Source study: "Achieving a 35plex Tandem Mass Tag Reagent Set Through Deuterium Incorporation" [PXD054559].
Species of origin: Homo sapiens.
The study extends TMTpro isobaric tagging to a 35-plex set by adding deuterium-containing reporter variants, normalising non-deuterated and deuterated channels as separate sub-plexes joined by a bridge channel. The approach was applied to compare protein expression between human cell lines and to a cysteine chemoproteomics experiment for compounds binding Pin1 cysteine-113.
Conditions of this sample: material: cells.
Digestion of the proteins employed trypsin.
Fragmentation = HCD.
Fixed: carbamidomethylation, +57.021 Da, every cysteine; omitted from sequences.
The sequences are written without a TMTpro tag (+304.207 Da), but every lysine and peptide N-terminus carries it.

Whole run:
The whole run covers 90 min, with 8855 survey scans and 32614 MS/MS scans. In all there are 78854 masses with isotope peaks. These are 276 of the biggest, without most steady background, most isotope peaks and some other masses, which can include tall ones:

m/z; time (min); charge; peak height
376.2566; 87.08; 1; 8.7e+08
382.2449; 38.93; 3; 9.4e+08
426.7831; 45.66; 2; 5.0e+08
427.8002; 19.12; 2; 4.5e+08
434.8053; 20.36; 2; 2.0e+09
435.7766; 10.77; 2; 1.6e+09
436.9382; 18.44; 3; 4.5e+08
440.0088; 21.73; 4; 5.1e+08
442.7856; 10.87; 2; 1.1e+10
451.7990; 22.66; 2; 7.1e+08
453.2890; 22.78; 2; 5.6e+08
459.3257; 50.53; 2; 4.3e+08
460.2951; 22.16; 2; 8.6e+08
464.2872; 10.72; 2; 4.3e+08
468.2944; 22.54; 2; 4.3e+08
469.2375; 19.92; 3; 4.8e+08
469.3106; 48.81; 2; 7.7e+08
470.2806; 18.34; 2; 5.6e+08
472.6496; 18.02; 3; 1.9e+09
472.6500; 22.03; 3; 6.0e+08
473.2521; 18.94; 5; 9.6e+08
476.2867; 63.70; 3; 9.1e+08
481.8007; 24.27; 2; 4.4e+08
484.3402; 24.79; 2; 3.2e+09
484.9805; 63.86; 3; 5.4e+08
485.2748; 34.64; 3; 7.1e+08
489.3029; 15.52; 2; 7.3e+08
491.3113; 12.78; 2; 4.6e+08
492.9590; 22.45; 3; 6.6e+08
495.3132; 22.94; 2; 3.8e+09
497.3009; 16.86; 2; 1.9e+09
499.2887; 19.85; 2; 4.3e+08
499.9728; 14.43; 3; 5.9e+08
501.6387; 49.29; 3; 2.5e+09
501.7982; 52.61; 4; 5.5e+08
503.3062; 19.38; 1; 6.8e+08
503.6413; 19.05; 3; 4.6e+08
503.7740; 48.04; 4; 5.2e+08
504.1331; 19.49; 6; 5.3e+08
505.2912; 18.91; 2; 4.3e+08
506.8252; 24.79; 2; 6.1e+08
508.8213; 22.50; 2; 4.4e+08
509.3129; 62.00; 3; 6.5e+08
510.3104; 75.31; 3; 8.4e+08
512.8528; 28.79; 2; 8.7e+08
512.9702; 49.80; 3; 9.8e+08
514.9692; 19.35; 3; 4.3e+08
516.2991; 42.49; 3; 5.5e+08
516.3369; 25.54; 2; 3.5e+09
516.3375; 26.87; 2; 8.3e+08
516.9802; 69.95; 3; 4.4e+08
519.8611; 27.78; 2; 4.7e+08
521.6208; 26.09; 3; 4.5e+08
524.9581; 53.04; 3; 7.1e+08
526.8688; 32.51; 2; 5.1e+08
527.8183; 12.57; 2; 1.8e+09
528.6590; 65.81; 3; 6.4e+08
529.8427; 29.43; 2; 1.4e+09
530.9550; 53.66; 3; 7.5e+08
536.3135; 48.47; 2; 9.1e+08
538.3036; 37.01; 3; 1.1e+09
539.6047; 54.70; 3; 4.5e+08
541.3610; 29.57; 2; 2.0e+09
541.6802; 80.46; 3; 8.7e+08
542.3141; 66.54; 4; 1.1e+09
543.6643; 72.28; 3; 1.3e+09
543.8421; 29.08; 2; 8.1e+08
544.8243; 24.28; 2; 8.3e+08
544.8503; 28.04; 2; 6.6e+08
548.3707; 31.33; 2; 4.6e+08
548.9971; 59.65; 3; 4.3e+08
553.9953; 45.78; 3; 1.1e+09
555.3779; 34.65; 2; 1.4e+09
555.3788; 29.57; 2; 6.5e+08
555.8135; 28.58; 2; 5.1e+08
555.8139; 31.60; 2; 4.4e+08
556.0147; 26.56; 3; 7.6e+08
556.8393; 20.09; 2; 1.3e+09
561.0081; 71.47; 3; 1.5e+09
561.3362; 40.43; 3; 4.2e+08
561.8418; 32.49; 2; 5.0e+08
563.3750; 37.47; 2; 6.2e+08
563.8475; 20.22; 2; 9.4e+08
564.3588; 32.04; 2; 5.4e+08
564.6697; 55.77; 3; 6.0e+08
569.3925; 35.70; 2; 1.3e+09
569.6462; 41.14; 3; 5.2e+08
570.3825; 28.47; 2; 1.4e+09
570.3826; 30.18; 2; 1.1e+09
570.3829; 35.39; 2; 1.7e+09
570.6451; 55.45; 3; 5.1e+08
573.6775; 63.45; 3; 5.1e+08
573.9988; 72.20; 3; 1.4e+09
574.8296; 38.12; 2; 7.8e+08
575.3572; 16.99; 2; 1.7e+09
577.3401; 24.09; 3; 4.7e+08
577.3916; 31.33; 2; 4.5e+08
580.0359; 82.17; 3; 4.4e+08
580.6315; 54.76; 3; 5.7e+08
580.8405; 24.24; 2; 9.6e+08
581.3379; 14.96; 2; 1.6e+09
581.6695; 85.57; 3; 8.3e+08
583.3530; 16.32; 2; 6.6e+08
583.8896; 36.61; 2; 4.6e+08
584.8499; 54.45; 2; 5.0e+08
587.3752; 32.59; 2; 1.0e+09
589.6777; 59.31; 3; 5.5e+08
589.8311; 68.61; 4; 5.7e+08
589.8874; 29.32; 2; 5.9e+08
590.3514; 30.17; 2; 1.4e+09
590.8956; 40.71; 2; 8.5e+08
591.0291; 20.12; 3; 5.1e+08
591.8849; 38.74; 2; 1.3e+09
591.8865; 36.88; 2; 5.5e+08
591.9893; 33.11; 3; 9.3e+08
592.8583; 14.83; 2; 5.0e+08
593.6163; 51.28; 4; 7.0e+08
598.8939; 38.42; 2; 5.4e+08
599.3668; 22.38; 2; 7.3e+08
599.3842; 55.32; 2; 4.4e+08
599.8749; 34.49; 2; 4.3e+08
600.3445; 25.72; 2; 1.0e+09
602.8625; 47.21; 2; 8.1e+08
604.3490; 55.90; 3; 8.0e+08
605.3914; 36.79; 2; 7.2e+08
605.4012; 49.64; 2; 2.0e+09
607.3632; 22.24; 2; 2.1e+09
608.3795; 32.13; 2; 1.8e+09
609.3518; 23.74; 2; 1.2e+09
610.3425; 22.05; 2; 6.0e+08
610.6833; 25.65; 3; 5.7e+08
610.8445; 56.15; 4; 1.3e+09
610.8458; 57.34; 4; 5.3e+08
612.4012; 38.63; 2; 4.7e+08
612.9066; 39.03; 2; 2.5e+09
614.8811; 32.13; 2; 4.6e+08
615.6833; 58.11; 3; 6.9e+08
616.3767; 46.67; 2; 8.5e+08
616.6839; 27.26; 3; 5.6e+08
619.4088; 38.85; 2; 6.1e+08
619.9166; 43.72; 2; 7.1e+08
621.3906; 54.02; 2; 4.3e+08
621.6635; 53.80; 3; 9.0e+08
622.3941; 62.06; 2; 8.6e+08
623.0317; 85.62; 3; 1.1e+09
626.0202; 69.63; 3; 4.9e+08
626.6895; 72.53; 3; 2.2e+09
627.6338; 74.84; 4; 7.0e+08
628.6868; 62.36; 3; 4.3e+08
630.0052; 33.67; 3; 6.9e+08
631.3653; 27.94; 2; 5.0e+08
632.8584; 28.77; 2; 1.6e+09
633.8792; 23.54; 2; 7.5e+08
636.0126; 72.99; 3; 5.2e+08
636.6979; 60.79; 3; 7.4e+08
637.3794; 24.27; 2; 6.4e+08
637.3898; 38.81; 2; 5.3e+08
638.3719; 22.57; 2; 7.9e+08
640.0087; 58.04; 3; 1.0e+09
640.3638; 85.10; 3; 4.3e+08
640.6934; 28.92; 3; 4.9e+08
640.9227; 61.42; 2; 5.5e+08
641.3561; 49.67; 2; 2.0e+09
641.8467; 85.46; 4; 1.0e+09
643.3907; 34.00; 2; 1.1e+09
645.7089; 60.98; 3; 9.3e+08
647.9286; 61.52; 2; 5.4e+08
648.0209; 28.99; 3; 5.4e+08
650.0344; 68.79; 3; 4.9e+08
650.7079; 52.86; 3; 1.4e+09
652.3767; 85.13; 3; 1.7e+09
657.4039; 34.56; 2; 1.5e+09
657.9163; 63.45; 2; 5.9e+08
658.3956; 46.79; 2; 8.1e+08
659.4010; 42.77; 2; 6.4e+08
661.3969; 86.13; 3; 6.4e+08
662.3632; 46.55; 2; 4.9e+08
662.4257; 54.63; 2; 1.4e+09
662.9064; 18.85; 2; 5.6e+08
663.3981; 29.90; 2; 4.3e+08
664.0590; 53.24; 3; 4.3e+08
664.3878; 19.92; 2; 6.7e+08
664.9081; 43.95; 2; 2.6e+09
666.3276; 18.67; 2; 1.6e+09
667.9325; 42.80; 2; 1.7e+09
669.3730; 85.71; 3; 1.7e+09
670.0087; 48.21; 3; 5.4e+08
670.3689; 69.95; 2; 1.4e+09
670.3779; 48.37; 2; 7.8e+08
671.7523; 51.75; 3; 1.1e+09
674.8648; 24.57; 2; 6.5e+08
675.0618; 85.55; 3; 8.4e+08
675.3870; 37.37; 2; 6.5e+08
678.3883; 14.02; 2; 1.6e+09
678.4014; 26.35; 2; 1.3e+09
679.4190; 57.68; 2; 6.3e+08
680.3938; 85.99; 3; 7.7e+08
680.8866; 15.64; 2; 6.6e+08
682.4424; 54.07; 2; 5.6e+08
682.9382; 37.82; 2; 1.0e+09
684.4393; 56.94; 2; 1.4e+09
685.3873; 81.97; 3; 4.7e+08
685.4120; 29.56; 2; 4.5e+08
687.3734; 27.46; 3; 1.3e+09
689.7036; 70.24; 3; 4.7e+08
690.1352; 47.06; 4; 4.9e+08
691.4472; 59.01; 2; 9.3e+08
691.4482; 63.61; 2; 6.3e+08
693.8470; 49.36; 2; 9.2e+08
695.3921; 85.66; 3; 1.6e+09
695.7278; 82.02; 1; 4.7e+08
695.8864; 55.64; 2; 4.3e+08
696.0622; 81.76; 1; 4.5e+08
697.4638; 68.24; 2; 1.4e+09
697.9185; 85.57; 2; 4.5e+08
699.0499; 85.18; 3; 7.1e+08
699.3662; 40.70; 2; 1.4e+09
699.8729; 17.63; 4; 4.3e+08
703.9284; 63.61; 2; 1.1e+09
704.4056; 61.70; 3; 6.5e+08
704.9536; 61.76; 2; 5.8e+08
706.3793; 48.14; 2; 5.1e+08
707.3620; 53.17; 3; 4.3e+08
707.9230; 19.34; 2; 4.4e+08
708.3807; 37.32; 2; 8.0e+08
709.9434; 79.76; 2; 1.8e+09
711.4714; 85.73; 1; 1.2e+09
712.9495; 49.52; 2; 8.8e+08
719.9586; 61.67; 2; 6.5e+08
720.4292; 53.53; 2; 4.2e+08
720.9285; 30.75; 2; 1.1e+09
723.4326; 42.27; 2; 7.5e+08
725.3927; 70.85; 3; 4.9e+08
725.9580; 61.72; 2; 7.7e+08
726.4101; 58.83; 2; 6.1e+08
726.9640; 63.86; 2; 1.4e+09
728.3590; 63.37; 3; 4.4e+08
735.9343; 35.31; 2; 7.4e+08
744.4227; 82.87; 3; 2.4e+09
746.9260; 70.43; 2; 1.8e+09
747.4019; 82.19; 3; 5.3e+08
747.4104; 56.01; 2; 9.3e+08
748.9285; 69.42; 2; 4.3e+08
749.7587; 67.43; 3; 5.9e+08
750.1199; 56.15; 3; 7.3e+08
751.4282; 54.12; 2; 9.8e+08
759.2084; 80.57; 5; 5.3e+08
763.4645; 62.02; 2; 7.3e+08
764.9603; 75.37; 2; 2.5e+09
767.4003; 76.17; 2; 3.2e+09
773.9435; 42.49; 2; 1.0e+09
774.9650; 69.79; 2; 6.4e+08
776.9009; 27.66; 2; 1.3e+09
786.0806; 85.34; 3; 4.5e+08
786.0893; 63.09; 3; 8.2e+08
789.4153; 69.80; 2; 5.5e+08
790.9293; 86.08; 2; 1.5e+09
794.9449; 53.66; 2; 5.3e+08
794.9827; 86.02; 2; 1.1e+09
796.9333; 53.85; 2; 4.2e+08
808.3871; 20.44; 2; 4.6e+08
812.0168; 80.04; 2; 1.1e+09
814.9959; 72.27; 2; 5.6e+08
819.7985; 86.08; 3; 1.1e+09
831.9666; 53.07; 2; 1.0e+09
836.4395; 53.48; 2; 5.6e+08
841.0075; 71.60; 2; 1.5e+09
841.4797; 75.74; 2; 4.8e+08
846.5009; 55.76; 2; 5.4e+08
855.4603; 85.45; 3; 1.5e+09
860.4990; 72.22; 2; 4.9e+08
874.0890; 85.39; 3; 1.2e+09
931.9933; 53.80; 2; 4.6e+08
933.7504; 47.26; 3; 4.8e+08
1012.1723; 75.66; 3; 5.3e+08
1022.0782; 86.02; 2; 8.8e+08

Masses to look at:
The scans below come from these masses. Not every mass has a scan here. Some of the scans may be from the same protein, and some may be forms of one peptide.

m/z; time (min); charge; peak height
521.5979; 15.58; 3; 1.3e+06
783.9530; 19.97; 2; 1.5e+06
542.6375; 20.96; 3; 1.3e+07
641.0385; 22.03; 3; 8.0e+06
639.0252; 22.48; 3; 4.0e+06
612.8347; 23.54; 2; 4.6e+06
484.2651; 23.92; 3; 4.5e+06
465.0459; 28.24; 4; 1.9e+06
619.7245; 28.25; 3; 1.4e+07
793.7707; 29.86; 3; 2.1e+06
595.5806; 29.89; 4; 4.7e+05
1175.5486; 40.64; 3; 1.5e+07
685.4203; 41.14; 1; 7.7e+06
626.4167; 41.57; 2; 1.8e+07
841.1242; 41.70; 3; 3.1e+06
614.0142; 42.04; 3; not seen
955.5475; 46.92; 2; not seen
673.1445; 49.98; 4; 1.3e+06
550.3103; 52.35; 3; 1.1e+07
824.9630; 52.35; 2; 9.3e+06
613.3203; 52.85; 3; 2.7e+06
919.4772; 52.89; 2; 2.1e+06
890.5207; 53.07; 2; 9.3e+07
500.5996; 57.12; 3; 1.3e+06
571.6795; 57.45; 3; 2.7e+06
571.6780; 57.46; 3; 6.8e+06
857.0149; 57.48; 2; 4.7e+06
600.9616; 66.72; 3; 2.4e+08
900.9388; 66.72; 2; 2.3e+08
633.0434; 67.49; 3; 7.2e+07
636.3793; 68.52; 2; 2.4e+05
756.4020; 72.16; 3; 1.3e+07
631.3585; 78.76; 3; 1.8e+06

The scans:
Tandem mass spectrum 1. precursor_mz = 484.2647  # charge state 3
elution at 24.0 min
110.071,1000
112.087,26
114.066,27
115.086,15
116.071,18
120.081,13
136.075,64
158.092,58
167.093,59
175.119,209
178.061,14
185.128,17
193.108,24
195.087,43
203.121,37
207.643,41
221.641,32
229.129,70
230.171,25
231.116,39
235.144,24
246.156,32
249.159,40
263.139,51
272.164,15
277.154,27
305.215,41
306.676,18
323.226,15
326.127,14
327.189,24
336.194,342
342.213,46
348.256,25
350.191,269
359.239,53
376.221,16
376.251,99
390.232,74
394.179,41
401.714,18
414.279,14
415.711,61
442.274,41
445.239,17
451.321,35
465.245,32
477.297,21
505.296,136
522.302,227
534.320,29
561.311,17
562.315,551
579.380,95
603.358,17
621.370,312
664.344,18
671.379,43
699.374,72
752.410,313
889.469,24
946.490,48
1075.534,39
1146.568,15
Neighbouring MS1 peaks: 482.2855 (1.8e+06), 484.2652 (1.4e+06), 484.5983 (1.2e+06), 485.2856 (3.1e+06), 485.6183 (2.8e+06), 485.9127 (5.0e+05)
Proposed sequence: AEGHMVYLAR
Confidence: very strong
Alternative assignments: none found
Marked peaks: imm. H 110.071 | imm. R-17 112.087 | imm. Y 136.075 | y1-17 158.092 | internal GH-28 167.093 | y1 175.119 | internal LA 185.128 | internal GH 195.087 | internal MV-28 203.121 | y2-17 229.129 | internal MV 231.116 | internal VY-28 235.144 | y2 246.156 | internal YL-28 249.159 | internal VY 263.139 | internal YL 277.154 | whole tag 305.215 | internal GHM 326.127 | y3-17 342.213 | a1 348.256 | b4^2+ 350.191 | y3 359.239 | internal VYL 376.221 | b1 376.251 | internal MVY 394.179 | b5^2+ 415.711 | y7^2+ 445.239 | b6^2+ 465.245 | a2 477.297 | b2 505.296 | y4 522.302 | a3 534.320 | b3 562.315 | y5 621.370 | a4 671.379 | b4 699.374 | y6 752.410 | y7 889.469 | y8 946.490 | y9 1075.534

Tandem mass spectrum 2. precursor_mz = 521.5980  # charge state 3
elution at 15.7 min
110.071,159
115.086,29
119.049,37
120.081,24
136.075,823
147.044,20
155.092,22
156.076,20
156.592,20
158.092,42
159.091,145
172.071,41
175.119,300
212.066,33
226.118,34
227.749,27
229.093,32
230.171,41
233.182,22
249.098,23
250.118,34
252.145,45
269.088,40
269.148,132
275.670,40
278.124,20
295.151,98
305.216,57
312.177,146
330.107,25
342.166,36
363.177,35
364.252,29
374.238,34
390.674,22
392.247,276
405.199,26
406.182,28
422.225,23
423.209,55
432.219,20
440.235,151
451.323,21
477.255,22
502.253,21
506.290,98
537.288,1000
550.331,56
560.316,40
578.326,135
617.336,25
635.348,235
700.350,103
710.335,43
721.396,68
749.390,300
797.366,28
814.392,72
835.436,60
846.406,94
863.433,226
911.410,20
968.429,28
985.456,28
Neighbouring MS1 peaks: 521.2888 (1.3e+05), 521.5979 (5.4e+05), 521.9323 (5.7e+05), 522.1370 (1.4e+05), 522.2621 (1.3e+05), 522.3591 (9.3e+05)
Proposed sequence: SWGNNYPQHR
Confidence: very strong
Alternative assignments: none found
Marked peaks: imm. H 110.071 | imm. Y 136.075 | y2^2+ 156.592 | y1-17 158.092 | imm. W 159.091 | internal GN 172.071 | y1 175.119 | internal PQ 226.118 | internal NN 229.093 | y4^2+ 269.148 | y2-17 295.151 | whole tag 305.216 | y2 312.177 | y5-17^2+ 342.166 | internal PQH 363.177 | a1 364.252 | b1 392.247 | y3-18 422.225 | y3-17 423.209 | y3 440.235 | y4 537.288 | a2 550.331 | b2-18 560.316 | b2 578.326 | b3-18 617.336 | b3 635.348 | y5 700.350 | a4 721.396 | b4 749.390 | y6-17 797.366 | y6 814.392 | a5 835.436 | b5-17 846.406 | b5 863.433 | y7-17 911.410 | y8-17 968.429 | y8 985.456

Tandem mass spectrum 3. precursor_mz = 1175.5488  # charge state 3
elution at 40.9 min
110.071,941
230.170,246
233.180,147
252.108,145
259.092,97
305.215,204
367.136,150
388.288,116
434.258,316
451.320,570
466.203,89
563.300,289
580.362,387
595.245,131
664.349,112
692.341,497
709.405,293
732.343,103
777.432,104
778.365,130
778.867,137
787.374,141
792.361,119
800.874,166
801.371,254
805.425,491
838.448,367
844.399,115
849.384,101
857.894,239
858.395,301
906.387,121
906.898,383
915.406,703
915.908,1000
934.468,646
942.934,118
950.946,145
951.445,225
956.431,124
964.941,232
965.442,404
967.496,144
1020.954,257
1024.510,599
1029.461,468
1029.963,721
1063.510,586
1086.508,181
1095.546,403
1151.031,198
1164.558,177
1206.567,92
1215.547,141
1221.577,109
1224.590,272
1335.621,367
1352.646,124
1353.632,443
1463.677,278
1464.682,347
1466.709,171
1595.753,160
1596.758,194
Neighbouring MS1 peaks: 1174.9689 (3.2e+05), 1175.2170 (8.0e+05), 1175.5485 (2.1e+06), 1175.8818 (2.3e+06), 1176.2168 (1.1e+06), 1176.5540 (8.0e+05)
Proposed sequence: EEELEETGNQHNDVEIEEAGEEEEK via the M+1 peak
Confidence: strong
Alternative assignments: none found
Marked peaks: imm. H 110.071 | internal HN 252.108 | internal EE 259.092 | whole tag 305.215 | internal HND 367.136 | b1 434.258 | y1 451.320 | internal HNDV 466.203 | b2 563.300 | y2 580.362 | a3 664.349 | b3 692.341 | y3 709.405 | a4 777.432 | b11-17^2+ 792.361 | b11^2+ 800.874 | b11^2+ isotope 801.371 | b4 805.425 | y4 838.448 | b12-17^2+ 849.384 | b12^2+ 857.894 | b12^2+ isotope 858.395 | b13-17^2+ 906.898 | b13^2+ 915.406 | b13^2+ isotope 915.908 | b5 934.468 | b14-17^2+ 956.431 | b14^2+ 964.941 | b14^2+ isotope 965.442 | y5 967.496 | b15-17^2+ 1020.954 | y6 1024.510 | b15^2+ 1029.461 | b15^2+ isotope 1029.963 | b6 1063.510 | y7 1095.546 | b7 1164.558 | b8 1221.577 | y8 1224.590 | b9 1335.621 | y9 1353.632 | b10 1463.677 | b10 isotope 1464.682 | y10 1466.709 | y11 1595.753 | y11 isotope 1596.758

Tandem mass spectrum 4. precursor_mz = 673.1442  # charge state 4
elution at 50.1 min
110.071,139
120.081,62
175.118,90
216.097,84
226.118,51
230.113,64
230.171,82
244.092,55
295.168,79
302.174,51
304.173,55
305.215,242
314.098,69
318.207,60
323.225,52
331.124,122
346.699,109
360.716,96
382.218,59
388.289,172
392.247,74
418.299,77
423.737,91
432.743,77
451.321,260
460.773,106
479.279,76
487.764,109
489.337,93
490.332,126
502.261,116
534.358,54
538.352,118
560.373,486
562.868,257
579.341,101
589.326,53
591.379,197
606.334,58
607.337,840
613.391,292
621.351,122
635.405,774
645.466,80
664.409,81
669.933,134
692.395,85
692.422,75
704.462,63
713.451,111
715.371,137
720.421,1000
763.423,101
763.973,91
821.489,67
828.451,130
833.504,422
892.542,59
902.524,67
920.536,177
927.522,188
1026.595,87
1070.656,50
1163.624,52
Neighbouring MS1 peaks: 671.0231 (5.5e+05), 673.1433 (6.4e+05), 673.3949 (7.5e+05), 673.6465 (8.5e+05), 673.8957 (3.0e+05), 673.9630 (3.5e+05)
Proposed sequence: SSQLLSQDTSLTGKPSK
Confidence: very strong
Alternative assignments: none found
Marked peaks: internal SQ 216.097 | internal QD 244.092 | whole tag 305.215 | y3^2+ 318.207 | internal SQD 331.124 | b1 392.247 | y1 451.321 | b2 479.279 | internal GK 490.332 | y4^2+ 534.358 | y2 538.352 | y5^2+ 562.868 | a3 579.341 | b3-18 589.326 | internal TGK 591.379 | b3 607.337 | y6^2+ 613.391 | y3 635.405 | y7^2+ 669.933 | a4 692.422 | internal LTGK 704.462 | y8^2+ 713.451 | b4 720.421 | y9^2+ 763.973 | y10^2+ 821.489 | b5 833.504 | a6 892.542 | b6-18 902.524 | b6 920.536 | b8 1163.624

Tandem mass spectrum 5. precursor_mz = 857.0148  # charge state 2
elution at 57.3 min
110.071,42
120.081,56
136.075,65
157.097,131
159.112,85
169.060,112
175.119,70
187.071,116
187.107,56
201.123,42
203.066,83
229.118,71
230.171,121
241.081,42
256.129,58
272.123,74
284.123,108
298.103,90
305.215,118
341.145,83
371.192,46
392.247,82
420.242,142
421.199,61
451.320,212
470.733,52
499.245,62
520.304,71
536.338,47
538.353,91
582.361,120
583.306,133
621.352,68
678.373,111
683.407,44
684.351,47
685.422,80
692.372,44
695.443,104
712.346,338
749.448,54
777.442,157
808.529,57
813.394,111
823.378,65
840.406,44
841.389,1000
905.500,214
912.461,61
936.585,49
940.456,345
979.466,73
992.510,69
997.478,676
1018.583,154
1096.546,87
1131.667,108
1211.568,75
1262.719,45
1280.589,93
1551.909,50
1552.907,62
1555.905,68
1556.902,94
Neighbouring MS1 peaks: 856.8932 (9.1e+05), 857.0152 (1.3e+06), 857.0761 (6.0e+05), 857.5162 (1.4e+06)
Proposed sequence: SQTGVQILMK
Confidence: very strong
Alternative assignments: none found
Marked peaks: whole tag 305.215 | b1 392.247 | y1 451.320 | b2 520.304 | y2 582.361 | b3 621.352 | b4 678.373 | y3 695.443 | a5 749.448 | b5 777.442 | y4 808.529 | b6 905.500 | y5 936.585 | b7 1018.583 | b8 1131.667 | b9 1262.719

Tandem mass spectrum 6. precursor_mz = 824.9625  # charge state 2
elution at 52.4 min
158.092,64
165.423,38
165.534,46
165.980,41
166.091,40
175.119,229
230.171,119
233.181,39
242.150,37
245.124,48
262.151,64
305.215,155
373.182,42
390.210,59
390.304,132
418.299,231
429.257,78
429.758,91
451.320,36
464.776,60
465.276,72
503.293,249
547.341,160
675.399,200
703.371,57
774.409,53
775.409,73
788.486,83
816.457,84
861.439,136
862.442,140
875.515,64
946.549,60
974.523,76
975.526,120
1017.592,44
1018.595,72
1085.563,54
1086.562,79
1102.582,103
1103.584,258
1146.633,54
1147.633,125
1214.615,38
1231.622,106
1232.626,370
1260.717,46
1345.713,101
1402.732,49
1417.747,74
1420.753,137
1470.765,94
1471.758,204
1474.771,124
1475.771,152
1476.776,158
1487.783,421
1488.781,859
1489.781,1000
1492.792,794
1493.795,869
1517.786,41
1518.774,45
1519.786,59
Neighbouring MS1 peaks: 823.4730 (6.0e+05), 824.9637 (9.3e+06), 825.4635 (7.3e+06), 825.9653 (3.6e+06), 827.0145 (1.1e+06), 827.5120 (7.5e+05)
Proposed sequence: LEQLSAAELQSR
Confidence: very strong
Alternative assignments: none found
Marked peaks: y1-17 158.092 | y1 175.119 | y2-17 245.124 | y2 262.151 | whole tag 305.215 | y3-17 373.182 | y3 390.210 | a1 390.304 | b1 418.299 | y4 503.293 | b2 547.341 | b3 675.399 | y6 703.371 | y7 774.409 | b4 788.486 | p-17^2+ 816.457 | y8 861.439 | y8 isotope 862.442 | b5 875.515 | b6 946.549 | y9 974.523 | b7 1017.592 | y10-17 1085.563 | y10 1102.582 | b8 1146.633 | y11 1231.622

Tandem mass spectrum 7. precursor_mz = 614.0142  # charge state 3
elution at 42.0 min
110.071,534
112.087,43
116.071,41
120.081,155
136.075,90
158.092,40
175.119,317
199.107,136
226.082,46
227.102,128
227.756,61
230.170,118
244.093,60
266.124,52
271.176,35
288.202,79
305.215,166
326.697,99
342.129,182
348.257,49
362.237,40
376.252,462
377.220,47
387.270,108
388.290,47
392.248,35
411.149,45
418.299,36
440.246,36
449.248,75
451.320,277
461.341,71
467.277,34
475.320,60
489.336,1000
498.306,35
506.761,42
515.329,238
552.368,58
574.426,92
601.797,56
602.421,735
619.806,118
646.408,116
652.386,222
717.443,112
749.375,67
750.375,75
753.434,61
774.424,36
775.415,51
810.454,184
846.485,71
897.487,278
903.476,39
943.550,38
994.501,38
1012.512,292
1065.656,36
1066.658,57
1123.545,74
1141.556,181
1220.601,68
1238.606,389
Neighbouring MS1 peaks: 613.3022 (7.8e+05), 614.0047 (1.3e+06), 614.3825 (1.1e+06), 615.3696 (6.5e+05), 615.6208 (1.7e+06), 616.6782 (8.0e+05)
Proposed sequence: ALLPEDSGTHQVLR
Confidence: very strong
Alternative assignments: none found
Marked peaks: imm. H 110.071 | imm. R-17 112.087 | y1-17 158.092 | y1 175.119 | internal PE-28 199.107 | internal PE 227.102 | internal HQ 266.124 | y2-17 271.176 | y2 288.202 | whole tag 305.215 | y5^2+ 326.697 | internal PED 342.129 | a1 348.257 | b1 376.252 | y6^2+ 377.220 | y3 387.270 | y8-18^2+ 440.246 | y8^2+ 449.248 | a2 461.341 | b2 489.336 | y4-17 498.306 | y9^2+ 506.761 | y4 515.329 | a3 574.426 | b3 602.421 | y11^2+ 619.806 | y5 652.386 | y6 753.434 | y7 810.454 | y8 897.487 | y9-18 994.501 | y9 1012.512 | y10-18 1123.545 | y10 1141.556 | y11-18 1220.601 | y11 1238.606

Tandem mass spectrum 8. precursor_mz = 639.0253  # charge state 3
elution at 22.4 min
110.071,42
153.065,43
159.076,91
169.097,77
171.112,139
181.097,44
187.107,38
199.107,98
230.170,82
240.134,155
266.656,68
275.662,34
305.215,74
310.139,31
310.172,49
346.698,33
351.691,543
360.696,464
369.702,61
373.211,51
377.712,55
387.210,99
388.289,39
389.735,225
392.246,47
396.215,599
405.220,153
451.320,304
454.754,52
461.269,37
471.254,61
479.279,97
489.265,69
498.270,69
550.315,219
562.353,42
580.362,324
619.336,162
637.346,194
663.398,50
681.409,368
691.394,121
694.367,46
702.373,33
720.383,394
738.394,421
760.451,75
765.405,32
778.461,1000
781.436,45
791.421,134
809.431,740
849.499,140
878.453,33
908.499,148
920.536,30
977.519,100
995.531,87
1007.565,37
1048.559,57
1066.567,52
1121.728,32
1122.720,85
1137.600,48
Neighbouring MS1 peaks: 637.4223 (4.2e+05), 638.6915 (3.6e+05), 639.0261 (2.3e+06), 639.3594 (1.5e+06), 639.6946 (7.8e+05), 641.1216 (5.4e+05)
Proposed sequence: SSASTAVSAAPTEK
Confidence: very strong
Alternative assignments: none found
Marked peaks: internal SA 159.076 | internal AP 169.097 | internal AV 171.112 | internal PT-18 181.097 | internal VS 187.107 | internal PT 199.107 | internal AAP 240.134 | whole tag 305.215 | y4^2+ 389.735 | b1 392.246 | y1 451.320 | b2-18 461.269 | b2 479.279 | b3 550.315 | y2-18 562.353 | y2 580.362 | b4-18 619.336 | b4 637.346 | y3-18 663.398 | y3 681.409 | b5-18 720.383 | b5 738.394 | y4-18 760.451 | y4 778.461 | a6 781.436 | b6-18 791.421 | b6 809.431 | y5 849.499 | b7 908.499 | y6 920.536 | b8-18 977.519 | b8 995.531 | y7 1007.565 | b9-18 1048.559 | b9 1066.567 | b10 1137.600

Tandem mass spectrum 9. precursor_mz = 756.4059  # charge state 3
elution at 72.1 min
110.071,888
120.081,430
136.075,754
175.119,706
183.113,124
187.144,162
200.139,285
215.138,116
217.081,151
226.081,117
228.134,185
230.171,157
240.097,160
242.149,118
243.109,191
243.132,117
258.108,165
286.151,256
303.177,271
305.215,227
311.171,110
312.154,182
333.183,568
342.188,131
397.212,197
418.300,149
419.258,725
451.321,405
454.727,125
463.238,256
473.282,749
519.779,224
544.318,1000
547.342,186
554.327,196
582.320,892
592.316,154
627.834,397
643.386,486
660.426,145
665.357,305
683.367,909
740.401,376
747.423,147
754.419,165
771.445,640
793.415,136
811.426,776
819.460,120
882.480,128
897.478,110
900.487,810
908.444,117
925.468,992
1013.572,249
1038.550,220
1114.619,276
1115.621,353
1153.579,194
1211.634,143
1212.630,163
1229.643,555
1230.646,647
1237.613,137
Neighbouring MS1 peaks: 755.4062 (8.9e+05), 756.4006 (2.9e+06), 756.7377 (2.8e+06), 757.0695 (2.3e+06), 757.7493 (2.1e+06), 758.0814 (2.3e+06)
Proposed sequence: NYTQNIDTLEQVAGIQR
Confidence: very strong
Alternative assignments: none found
Marked peaks: imm. Y 136.075 | y1 175.119 | internal TL-28 187.144 | internal NI-28 200.139 | internal TL 215.138 | internal DT 217.081 | internal NI 228.134 | internal EQ-18 240.097 | internal IQ 242.149 | internal QN 243.109 | internal LE 243.132 | internal EQ 258.108 | y2-17 286.151 | y2 303.177 | whole tag 305.215 | b1 419.258 | y4 473.282 | y5 544.318 | a2 554.327 | b2 582.320 | y6 643.386 | b3-18 665.357 | b3 683.367 | y7-17 754.419 | y7 771.445 | b4-18 793.415 | b4 811.426 | y8-18 882.480 | a5 897.478 | y8 900.487 | b5-17 908.444 | b5 925.468 | y9 1013.572 | b6 1038.550 | y10 1114.619 | y10 isotope 1115.621 | b7 1153.579 | y11-18 1211.634 | y11-18 isotope 1212.630 | y11 1229.643 | y11 isotope 1230.646

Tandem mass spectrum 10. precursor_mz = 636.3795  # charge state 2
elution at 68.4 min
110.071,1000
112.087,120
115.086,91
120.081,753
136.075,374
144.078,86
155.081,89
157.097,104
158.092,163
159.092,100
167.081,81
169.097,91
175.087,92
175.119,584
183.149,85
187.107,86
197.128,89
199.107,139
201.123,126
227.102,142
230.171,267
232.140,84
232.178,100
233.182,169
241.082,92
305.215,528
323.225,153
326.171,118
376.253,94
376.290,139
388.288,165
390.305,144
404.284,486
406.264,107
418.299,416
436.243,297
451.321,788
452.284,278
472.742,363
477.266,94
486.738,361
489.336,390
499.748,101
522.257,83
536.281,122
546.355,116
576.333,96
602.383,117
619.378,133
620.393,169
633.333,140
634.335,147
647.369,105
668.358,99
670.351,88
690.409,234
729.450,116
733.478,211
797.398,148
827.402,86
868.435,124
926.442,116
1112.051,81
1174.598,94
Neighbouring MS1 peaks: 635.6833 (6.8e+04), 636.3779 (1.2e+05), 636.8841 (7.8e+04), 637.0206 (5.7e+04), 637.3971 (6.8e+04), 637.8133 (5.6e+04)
Proposed sequence: none found

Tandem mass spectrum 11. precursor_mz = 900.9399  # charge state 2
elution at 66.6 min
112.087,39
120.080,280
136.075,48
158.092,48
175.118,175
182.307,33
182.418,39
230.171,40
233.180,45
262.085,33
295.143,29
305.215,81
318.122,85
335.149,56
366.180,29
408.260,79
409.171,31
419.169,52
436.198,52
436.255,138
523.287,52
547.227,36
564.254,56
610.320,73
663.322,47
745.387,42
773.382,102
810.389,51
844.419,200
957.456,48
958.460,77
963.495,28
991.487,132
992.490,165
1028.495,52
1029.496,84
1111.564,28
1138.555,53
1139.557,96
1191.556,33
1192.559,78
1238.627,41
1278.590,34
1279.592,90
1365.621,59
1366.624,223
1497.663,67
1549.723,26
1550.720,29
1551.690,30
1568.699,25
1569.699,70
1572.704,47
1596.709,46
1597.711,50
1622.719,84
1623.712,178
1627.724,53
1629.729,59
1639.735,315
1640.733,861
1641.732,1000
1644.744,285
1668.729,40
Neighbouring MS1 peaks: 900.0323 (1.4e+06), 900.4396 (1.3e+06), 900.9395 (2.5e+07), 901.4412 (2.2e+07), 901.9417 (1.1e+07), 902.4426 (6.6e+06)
Proposed sequence: MSSYAFFVQTCR
Confidence: very strong
Alternative assignments: none found
Marked peaks: imm. R-17 112.087 | imm. F 120.080 | imm. Y 136.075 | y1-17 158.092 | y1 175.118 | whole tag 305.215 | y2-17 318.122 | y2 335.149 | internal AFF 366.180 | a1 408.260 | internal SSYA 409.171 | y3-17 419.169 | y3 436.198 | b1 436.255 | b2 523.287 | y4-17 547.227 | y4 564.254 | b3 610.320 | y5 663.322 | a4 745.387 | b4 773.382 | y6 810.389 | b5 844.419 | y7 957.456 | a6 963.495 | b6 991.487 | b6 isotope 992.490 | y8 1028.495 | b7 1138.555 | y9 1191.556 | y10 1278.590 | y11 1365.621

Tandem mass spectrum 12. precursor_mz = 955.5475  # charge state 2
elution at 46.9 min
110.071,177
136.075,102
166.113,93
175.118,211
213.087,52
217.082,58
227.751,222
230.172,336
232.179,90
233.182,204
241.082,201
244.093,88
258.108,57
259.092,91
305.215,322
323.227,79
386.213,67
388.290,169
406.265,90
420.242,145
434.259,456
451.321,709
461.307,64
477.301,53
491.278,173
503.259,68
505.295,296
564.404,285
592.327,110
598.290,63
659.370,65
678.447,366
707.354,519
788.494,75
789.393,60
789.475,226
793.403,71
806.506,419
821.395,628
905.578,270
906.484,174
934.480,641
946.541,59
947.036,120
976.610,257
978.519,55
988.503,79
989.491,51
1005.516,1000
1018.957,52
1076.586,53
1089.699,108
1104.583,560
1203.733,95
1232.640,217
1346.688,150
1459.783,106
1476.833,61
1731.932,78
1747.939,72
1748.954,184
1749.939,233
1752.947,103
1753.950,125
Proposed sequence: EASDNLAVQNLK
Confidence: very strong
Alternative assignments: none found
Marked peaks: whole tag 305.215 | a1 406.265 | b1 434.259 | y1 451.321 | a2 477.301 | b2 505.295 | y2 564.404 | b3 592.327 | y3 678.447 | b4 707.354 | y4-18 788.494 | y4-17 789.475 | a5 793.403 | y4 806.506 | b5 821.395 | y5 905.578 | a6 906.484 | b6 934.480 | p-18^2+ 946.541 | p-17^2+ 947.036 | y6 976.610 | b7 1005.516 | a8 1076.586 | y7 1089.699 | b8 1104.583 | y8 1203.733 | b9 1232.640 | b10 1346.688 | b11 1459.783 | y11 1476.833

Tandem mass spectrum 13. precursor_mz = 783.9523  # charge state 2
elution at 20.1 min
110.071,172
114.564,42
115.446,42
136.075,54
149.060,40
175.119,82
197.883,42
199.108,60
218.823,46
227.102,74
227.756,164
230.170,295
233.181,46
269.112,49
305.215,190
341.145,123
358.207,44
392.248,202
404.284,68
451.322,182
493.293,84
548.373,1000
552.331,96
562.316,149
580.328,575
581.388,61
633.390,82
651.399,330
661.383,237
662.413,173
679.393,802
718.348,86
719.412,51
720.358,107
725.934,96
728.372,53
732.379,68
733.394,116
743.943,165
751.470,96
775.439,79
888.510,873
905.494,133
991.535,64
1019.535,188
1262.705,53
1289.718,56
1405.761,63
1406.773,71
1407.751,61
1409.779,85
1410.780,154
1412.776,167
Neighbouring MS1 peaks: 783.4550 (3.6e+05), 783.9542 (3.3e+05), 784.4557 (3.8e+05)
Proposed sequence: STSVPENPK
Confidence: very strong
Alternative assignments: none found
Marked peaks: internal PE-28 199.108 | internal PE 227.102 | whole tag 305.215 | internal PEN 341.145 | b1 392.248 | y1 451.322 | b2 493.293 | y2 548.373 | a3 552.331 | b3-18 562.316 | b3 580.328 | a4 651.399 | b4-18 661.383 | y3 662.413 | b4 679.393 | p-17^2+ 775.439 | y5 888.510 | b6 905.494 | a7 991.535 | b7 1019.535

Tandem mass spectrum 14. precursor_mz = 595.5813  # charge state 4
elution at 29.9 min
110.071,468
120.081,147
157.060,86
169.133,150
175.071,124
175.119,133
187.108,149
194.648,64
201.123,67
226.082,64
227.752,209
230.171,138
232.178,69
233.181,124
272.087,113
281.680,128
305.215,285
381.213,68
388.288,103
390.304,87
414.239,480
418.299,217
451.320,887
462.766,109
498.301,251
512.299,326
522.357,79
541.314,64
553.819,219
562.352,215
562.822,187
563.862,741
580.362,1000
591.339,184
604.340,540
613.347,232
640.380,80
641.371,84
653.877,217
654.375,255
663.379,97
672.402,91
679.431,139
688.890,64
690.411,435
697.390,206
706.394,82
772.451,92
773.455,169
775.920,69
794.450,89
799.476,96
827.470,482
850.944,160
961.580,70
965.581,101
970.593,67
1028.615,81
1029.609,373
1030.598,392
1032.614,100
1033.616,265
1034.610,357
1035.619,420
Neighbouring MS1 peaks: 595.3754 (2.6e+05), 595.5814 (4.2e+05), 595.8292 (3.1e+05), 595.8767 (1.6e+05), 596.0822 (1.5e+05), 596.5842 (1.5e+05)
Proposed sequence: QGTVHPVTTVSSSDVEK
Confidence: very strong
Alternative assignments: none found
Marked peaks: imm. H 110.071 | internal SS-18 157.060 | internal SS 175.071 | internal VS 187.108 | internal TV 201.123 | y2-18^2+ 281.680 | whole tag 305.215 | b5^2+ 414.239 | y1 451.320 | b6^2+ 462.766 | b7^2+ 512.299 | b8-18^2+ 553.819 | y2-18 562.352 | b8^2+ 562.822 | y2 580.362 | b3 591.339 | b9-18^2+ 604.340 | b9^2+ 613.347 | b10-18^2+ 653.877 | b10-18^2+ isotope 654.375 | b4-18 672.402 | y3 679.431 | b4 690.411 | b11-18^2+ 697.390 | b11^2+ 706.394 | a5 799.476 | b5 827.470 | b14^2+ 850.944

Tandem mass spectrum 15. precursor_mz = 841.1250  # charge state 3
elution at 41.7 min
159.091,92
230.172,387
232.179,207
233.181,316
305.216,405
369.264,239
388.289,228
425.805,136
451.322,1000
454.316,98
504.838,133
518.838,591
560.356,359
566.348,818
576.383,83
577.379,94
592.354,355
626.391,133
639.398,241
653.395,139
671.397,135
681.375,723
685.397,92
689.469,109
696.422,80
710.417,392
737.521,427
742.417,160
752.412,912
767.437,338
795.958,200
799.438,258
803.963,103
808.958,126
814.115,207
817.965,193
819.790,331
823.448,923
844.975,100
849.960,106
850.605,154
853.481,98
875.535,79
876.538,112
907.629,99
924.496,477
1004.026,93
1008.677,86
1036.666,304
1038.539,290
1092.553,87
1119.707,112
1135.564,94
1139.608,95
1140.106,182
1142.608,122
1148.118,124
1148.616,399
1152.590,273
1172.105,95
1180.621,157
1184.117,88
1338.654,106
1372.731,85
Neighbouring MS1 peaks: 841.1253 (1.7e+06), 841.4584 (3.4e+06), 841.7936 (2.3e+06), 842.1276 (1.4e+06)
Proposed sequence: KLGEM[+15.9949]WNNTAADDK
Confidence: very strong
Alternative assignments: none found
Marked peaks: imm. W 159.091 | whole tag 305.216 | b1^2+ 369.264 | b2^2+ 425.805 | y1 451.322 | b3^2+ 454.316 | b4^2+ 518.838 | y2 566.348 | b5^2+ 592.354 | y3 681.375 | b6^2+ 685.397 | b1 737.521 | b7^2+ 742.417 | y4 752.412 | b8^2+ 799.438 | p-64^3+ 819.790 | y5 823.448 | b9^2+ 849.960 | b2 850.605 | b3 907.629 | y6 924.496 | a4 1008.677 | b4 1036.666 | y7 1038.539 | b5-64 1119.707 | y8-17 1135.564 | y8 1152.590 | y9 1338.654

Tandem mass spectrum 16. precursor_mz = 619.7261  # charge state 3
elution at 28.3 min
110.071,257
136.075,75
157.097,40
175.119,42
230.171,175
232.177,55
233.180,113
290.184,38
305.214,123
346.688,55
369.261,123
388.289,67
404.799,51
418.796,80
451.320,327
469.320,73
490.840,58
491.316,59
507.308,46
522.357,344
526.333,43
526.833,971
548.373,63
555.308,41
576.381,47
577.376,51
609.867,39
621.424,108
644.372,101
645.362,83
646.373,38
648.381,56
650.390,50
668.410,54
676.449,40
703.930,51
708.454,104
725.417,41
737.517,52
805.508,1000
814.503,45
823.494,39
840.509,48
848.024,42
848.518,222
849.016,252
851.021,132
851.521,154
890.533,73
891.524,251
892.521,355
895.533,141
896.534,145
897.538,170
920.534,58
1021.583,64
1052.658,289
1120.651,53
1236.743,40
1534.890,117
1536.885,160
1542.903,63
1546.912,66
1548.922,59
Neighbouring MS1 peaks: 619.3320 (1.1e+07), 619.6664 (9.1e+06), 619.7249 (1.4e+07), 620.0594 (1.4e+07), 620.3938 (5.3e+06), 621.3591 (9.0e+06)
Proposed sequence: KVTDPSVAK
Confidence: very strong
Alternative assignments: none found
Marked peaks: whole tag 305.214 | b1^2+ 369.261 | b2^2+ 418.796 | y1 451.320 | b3^2+ 469.320 | y2 522.357 | b4^2+ 526.833 | b6-18^2+ 609.867 | y3 621.424 | b7^2+ 668.410 | b8^2+ 703.930 | y4 708.454 | b1 737.517 | y5 805.508 | y6 920.534 | y7 1021.583 | b4 1052.658 | y8 1120.651 | b6 1236.743

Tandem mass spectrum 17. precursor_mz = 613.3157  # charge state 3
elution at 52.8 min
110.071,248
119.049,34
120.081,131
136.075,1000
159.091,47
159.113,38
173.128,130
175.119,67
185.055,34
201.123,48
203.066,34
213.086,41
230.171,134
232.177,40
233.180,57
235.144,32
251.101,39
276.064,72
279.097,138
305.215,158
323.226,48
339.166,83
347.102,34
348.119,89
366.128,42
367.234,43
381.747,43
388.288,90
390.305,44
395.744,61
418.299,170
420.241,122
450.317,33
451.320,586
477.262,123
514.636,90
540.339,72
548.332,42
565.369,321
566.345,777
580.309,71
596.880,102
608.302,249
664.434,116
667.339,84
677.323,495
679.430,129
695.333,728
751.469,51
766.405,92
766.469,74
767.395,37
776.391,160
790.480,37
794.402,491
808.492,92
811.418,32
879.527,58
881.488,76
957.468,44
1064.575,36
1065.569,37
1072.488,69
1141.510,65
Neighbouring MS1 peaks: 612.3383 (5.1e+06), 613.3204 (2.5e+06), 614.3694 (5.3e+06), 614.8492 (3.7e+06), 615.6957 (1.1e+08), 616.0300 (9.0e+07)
Proposed sequence: DGMSVYDSLDK
Confidence: strong
Alternative assignments: none found
Marked peaks: imm. Y 136.075 | internal SL-28 173.128 | internal DS-18 185.055 | internal SL 201.123 | internal DS 203.066 | internal YD-28 251.101 | internal YD 279.097 | whole tag 305.215 | internal YDS-18 348.119 | internal YDS 366.128 | b1 420.241 | y1 451.320 | b2 477.262 | y2-18 548.332 | y2 566.345 | a3 580.309 | b3 608.302 | a4 667.339 | b4-18 677.323 | y3 679.430 | b4 695.333 | a5 766.405 | y4 766.469 | b5-18 776.391 | b5 794.402 | y5 881.488 | b6 957.468 | b7 1072.488 | b8-18 1141.510
Likely interfering peptide: LFVSGACDASAK, charge 3, m/z 612.01; its peaks: b2 565.369 | b3 664.434 | b4 751.469 | b5 808.492 | b6 879.527

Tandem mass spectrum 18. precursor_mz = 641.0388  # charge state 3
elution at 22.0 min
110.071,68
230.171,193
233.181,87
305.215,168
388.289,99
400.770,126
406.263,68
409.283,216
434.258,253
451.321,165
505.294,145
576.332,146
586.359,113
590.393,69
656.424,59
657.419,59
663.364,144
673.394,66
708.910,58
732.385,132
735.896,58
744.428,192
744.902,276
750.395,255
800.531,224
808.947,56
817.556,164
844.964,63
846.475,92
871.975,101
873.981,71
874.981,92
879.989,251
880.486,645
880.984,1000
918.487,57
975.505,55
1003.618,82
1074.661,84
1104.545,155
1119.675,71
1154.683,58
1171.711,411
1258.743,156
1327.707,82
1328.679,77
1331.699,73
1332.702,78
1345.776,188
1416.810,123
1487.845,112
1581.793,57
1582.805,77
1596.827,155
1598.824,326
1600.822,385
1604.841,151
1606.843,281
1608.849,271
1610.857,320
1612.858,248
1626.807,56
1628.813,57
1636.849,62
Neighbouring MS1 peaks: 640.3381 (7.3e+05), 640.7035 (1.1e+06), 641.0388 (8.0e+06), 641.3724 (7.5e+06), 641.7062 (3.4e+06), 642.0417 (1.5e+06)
Proposed sequence: EAASSPAGEPLRK
Confidence: very strong
Alternative assignments: none found
Marked peaks: whole tag 305.215 | y4-17^2+ 400.770 | a1 406.263 | y4^2+ 409.283 | b1 434.258 | y1 451.321 | b2 505.294 | b3 576.332 | y8^2+ 586.359 | y2-17 590.393 | b4 663.364 | y10^2+ 673.394 | y11^2+ 708.910 | b5-18 732.385 | b12^2+ 735.896 | y12^2+ 744.428 | b5 750.395 | y4-17 800.531 | y4 817.556 | b7 918.487 | b8 975.505 | y6 1003.618 | y7 1074.661 | b9 1104.545 | y8-17 1154.683 | y8 1171.711 | y9 1258.743 | y10 1345.776 | y11 1416.810 | y12 1487.845

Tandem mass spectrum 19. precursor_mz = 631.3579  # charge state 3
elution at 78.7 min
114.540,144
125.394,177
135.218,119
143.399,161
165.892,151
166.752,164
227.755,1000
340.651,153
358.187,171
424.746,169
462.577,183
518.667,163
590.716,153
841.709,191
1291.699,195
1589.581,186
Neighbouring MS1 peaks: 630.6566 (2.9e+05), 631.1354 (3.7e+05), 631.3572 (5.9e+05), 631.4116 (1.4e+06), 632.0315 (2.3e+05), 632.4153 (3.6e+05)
Proposed sequence: not identified

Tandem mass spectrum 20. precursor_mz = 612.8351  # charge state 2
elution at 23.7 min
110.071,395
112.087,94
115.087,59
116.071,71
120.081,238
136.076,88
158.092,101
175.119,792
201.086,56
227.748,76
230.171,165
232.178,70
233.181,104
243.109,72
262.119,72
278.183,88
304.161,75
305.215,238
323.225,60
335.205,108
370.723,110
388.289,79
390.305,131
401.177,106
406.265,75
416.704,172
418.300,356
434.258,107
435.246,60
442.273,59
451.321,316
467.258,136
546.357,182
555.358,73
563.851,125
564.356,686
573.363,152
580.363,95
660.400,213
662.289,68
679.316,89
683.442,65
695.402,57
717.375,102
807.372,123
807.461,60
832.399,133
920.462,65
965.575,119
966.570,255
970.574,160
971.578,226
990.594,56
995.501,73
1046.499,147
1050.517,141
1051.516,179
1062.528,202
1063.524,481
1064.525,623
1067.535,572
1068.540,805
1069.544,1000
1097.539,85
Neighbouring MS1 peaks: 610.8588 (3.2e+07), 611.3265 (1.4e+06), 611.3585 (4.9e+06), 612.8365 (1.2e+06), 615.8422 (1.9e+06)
Proposed sequence: LQNFNER
Confidence: very strong
Alternative assignments: none found
Marked peaks: imm. R-17 112.087 | imm. F 120.081 | y1-17 158.092 | y1 175.119 | y2 304.161 | whole tag 305.215 | a1 390.305 | y3-17 401.177 | b1 418.300 | b2 546.357 | b3 660.400 | y5-17 662.289 | y5 679.316 | y6 807.372 | b4 807.461

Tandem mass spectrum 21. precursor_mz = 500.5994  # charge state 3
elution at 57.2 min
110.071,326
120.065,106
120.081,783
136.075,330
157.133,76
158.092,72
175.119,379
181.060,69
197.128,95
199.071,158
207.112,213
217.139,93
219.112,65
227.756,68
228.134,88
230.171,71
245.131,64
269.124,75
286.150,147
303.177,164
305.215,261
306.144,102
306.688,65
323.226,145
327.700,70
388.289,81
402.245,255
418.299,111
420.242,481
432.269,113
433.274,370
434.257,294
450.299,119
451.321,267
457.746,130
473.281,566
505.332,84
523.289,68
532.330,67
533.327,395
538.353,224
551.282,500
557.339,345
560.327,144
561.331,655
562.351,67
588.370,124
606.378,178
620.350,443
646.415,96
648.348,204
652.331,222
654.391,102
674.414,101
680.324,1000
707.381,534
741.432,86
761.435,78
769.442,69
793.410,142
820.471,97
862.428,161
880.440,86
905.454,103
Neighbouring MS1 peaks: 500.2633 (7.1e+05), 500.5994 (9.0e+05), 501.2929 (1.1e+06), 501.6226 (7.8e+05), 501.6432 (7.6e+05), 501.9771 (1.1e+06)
Proposed sequence: DMELSFAVQR
Confidence: very strong
Alternative assignments: none found
Marked peaks: imm. F 120.081 | y1-17 158.092 | y1 175.119 | internal FA 219.112 | internal VQ 228.134 | y2-17 286.150 | y2 303.177 | whole tag 305.215 | internal SFA 306.144 | y3 402.245 | b1 420.242 | y4 473.281 | a2 523.289 | b2 551.282 | y5 620.350 | a3 652.331 | b3 680.324 | y6 707.381 | b4 793.410 | y7 820.471 | b5-18 862.428 | b5 880.440

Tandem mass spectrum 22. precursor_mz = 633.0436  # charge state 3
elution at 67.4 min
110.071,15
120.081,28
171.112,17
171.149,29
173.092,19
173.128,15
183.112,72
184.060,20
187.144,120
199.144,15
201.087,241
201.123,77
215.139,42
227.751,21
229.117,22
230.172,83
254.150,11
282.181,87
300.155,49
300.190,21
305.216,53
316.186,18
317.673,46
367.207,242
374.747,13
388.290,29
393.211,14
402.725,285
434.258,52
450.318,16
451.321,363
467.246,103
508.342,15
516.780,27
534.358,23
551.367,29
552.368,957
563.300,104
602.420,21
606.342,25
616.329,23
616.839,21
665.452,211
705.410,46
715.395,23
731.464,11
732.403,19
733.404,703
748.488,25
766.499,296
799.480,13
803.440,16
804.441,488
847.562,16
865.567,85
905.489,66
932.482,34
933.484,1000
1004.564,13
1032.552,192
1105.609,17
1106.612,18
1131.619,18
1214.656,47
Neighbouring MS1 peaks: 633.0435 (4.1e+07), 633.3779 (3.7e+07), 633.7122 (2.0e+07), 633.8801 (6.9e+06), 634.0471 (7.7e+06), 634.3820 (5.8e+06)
Proposed sequence: EEAVAEVVTITK
Confidence: very strong
Alternative assignments: none found
Marked peaks: internal AV 171.112 | internal VV-28 171.149 | internal EA-28 173.092 | internal VT-28 173.128 | internal VT-18 183.112 | internal TI-28 187.144 | internal VV 199.144 | internal EA 201.087 | internal VT 201.123 | internal TI 215.139 | internal EV 229.117 | internal VVT-18 282.181 | internal EAV 300.155 | internal VVT 300.190 | whole tag 305.216 | internal TIT 316.186 | y4-18^2+ 374.747 | b1 434.258 | y1 451.321 | y2-18 534.358 | y2 552.368 | b2 563.300 | a3 606.342 | b3-18 616.329 | y3 665.452 | a4 705.410 | b4-18 715.395 | b4 733.404 | y4-18 748.488 | y4 766.499 | b5 804.441 | y5-18 847.562 | y5 865.567 | a6 905.489 | b6 933.484 | a7 1004.564 | b7 1032.552 | b8 1131.619 | b9-18 1214.656

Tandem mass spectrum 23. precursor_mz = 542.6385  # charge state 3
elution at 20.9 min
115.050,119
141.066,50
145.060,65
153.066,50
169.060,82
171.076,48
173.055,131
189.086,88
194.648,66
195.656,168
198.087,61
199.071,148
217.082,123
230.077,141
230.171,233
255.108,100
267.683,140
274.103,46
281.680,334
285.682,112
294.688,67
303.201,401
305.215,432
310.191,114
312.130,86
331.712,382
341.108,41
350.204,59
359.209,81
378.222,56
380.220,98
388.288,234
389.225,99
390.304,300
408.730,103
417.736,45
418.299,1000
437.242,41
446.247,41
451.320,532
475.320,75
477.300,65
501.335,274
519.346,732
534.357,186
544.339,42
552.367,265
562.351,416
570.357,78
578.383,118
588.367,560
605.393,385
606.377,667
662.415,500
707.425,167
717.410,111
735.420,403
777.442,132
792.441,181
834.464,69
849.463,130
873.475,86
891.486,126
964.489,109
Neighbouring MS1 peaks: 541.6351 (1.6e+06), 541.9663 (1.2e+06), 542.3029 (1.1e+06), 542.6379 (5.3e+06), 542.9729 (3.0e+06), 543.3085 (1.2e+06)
Proposed sequence: ITSEGGDGAT[-18.0106]K
Confidence: strong
Alternative assignments: none found
Marked peaks: internal GG 115.050 | internal GD-28 145.060 | internal TS-18 171.076 | internal GD 173.055 | internal TS 189.086 | internal SE-18 199.071 | internal SE 217.082 | internal GGD 230.077 | y2^2+ 267.683 | internal SEG 274.103 | y3-17^2+ 294.688 | y3^2+ 303.201 | whole tag 305.215 | y4^2+ 331.712 | y5-18^2+ 380.220 | y5^2+ 389.225 | a1 390.304 | y6-18^2+ 408.730 | y6^2+ 417.736 | b1 418.299 | y7-18^2+ 437.242 | y7^2+ 446.247 | y1 451.320 | b2-18 501.335 | b2 519.346 | y2 534.357 | a3 578.383 | b3-18 588.367 | y3 605.393 | b3 606.377 | y4 662.415 | a4 707.425 | b4-18 717.410 | b4 735.420 | y5 777.442 | b5 792.441 | y6 834.464 | b6 849.463 | y7-18 873.475 | y7 891.486 | b7 964.489

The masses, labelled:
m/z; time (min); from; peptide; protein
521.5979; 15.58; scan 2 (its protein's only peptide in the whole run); SWGNNYPQHR; RAMAC (or a close relative) (rests on one peptide)
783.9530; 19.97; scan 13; STSVPENPK; NR3C1
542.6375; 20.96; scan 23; ITSEGGDGAT[-18.0106]K; NEFM
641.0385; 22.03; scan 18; EAASSPAGEPLRK; SIRT1
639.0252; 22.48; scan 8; SSASTAVSAAPTEK; NR3C1
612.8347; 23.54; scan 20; LQNFNER; NEK1
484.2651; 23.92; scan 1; AEGHMVYLAR; NEK1
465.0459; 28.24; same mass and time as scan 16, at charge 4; KVTDPSVAK; OGA
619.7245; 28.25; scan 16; KVTDPSVAK; OGA
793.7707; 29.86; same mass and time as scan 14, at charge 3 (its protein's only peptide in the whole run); QGTVHPVTTVSSSDVEK; PARP12 (rests on one peptide)
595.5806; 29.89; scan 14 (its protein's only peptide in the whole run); QGTVHPVTTVSSSDVEK; PARP12 (rests on one peptide)
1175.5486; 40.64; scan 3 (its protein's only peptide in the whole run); EEELEETGNQHNDVEIEEAGEEEEK via the M+1 peak; PNN (rests on one peptide)
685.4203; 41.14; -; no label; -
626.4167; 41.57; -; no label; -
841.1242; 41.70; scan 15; KLGEM[+15.9949]WNNTAADDK; HMGB1 (or a close relative)
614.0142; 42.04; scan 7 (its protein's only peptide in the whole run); ALLPEDSGTHQVLR; GALNT5 (rests on one peptide)
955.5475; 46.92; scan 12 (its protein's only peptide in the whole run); EASDNLAVQNLK; EIF2AK4 (rests on one peptide)
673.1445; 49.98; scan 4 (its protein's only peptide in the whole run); SSQLLSQDTSLTGKPSK; NPAT (rests on one peptide)
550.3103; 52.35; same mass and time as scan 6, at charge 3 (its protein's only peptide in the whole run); LEQLSAAELQSR; SELENOO (rests on one peptide)
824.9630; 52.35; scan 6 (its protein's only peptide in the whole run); LEQLSAAELQSR; SELENOO (rests on one peptide)
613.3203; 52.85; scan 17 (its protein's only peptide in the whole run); DGMSVYDSLDK; ARAF (rests on one peptide)
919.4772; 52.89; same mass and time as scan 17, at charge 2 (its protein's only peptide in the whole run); DGMSVYDSLDK; ARAF (rests on one peptide)
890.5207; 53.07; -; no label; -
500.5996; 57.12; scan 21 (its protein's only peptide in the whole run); DMELSFAVQR; MKRN3 (or a close relative) (rests on one peptide)
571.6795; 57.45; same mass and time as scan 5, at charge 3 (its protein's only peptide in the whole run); SQTGVQILMK; ZNHIT6 (rests on one peptide)
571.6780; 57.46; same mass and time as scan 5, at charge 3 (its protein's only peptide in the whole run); SQTGVQILMK; ZNHIT6 (rests on one peptide)
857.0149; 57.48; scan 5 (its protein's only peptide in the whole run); SQTGVQILMK; ZNHIT6 (rests on one peptide)
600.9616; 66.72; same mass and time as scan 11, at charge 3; MSSYAFFVQTCR; HMGB1 (or a close relative)
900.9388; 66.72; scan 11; MSSYAFFVQTCR; HMGB1 (or a close relative)
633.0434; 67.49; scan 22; EEAVAEVVTITK; NEFM
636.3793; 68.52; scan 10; no label; -
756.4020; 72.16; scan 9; NYTQNIDTLEQVAGIQR; SIRT1
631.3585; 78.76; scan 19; no label; -

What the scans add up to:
- Scans 1 and 20: 2 peptides of Serine/threonine-protein kinase Nek1 (NEK1, Q96PY6). These scans cover residues 551-560 and 566-572 of its 1258 residues.
- Scans 8 and 13: 2 peptides of Glucocorticoid receptor (NR3C1, P04150). These scans cover residues 132-154 of its 777 residues.
- Scans 9 and 18: 2 peptides of NAD-dependent protein deacetylase sirtuin-1 (SIRT1, Q96EB6). These scans cover residues 23-35 and 342-358 of its 747 residues.
- Scans 11 and 15: 2 peptides of High mobility group protein B1 (HMGB1, P09429). These scans cover residues 13-24 and 128-141 of its 215 residues. Each could also come from a close relative.
- Scans 22 and 23: 2 peptides of Neurofilament medium polypeptide (NEFM, P07197). These scans cover residues 740-751 and 861-871 of its 916 residues.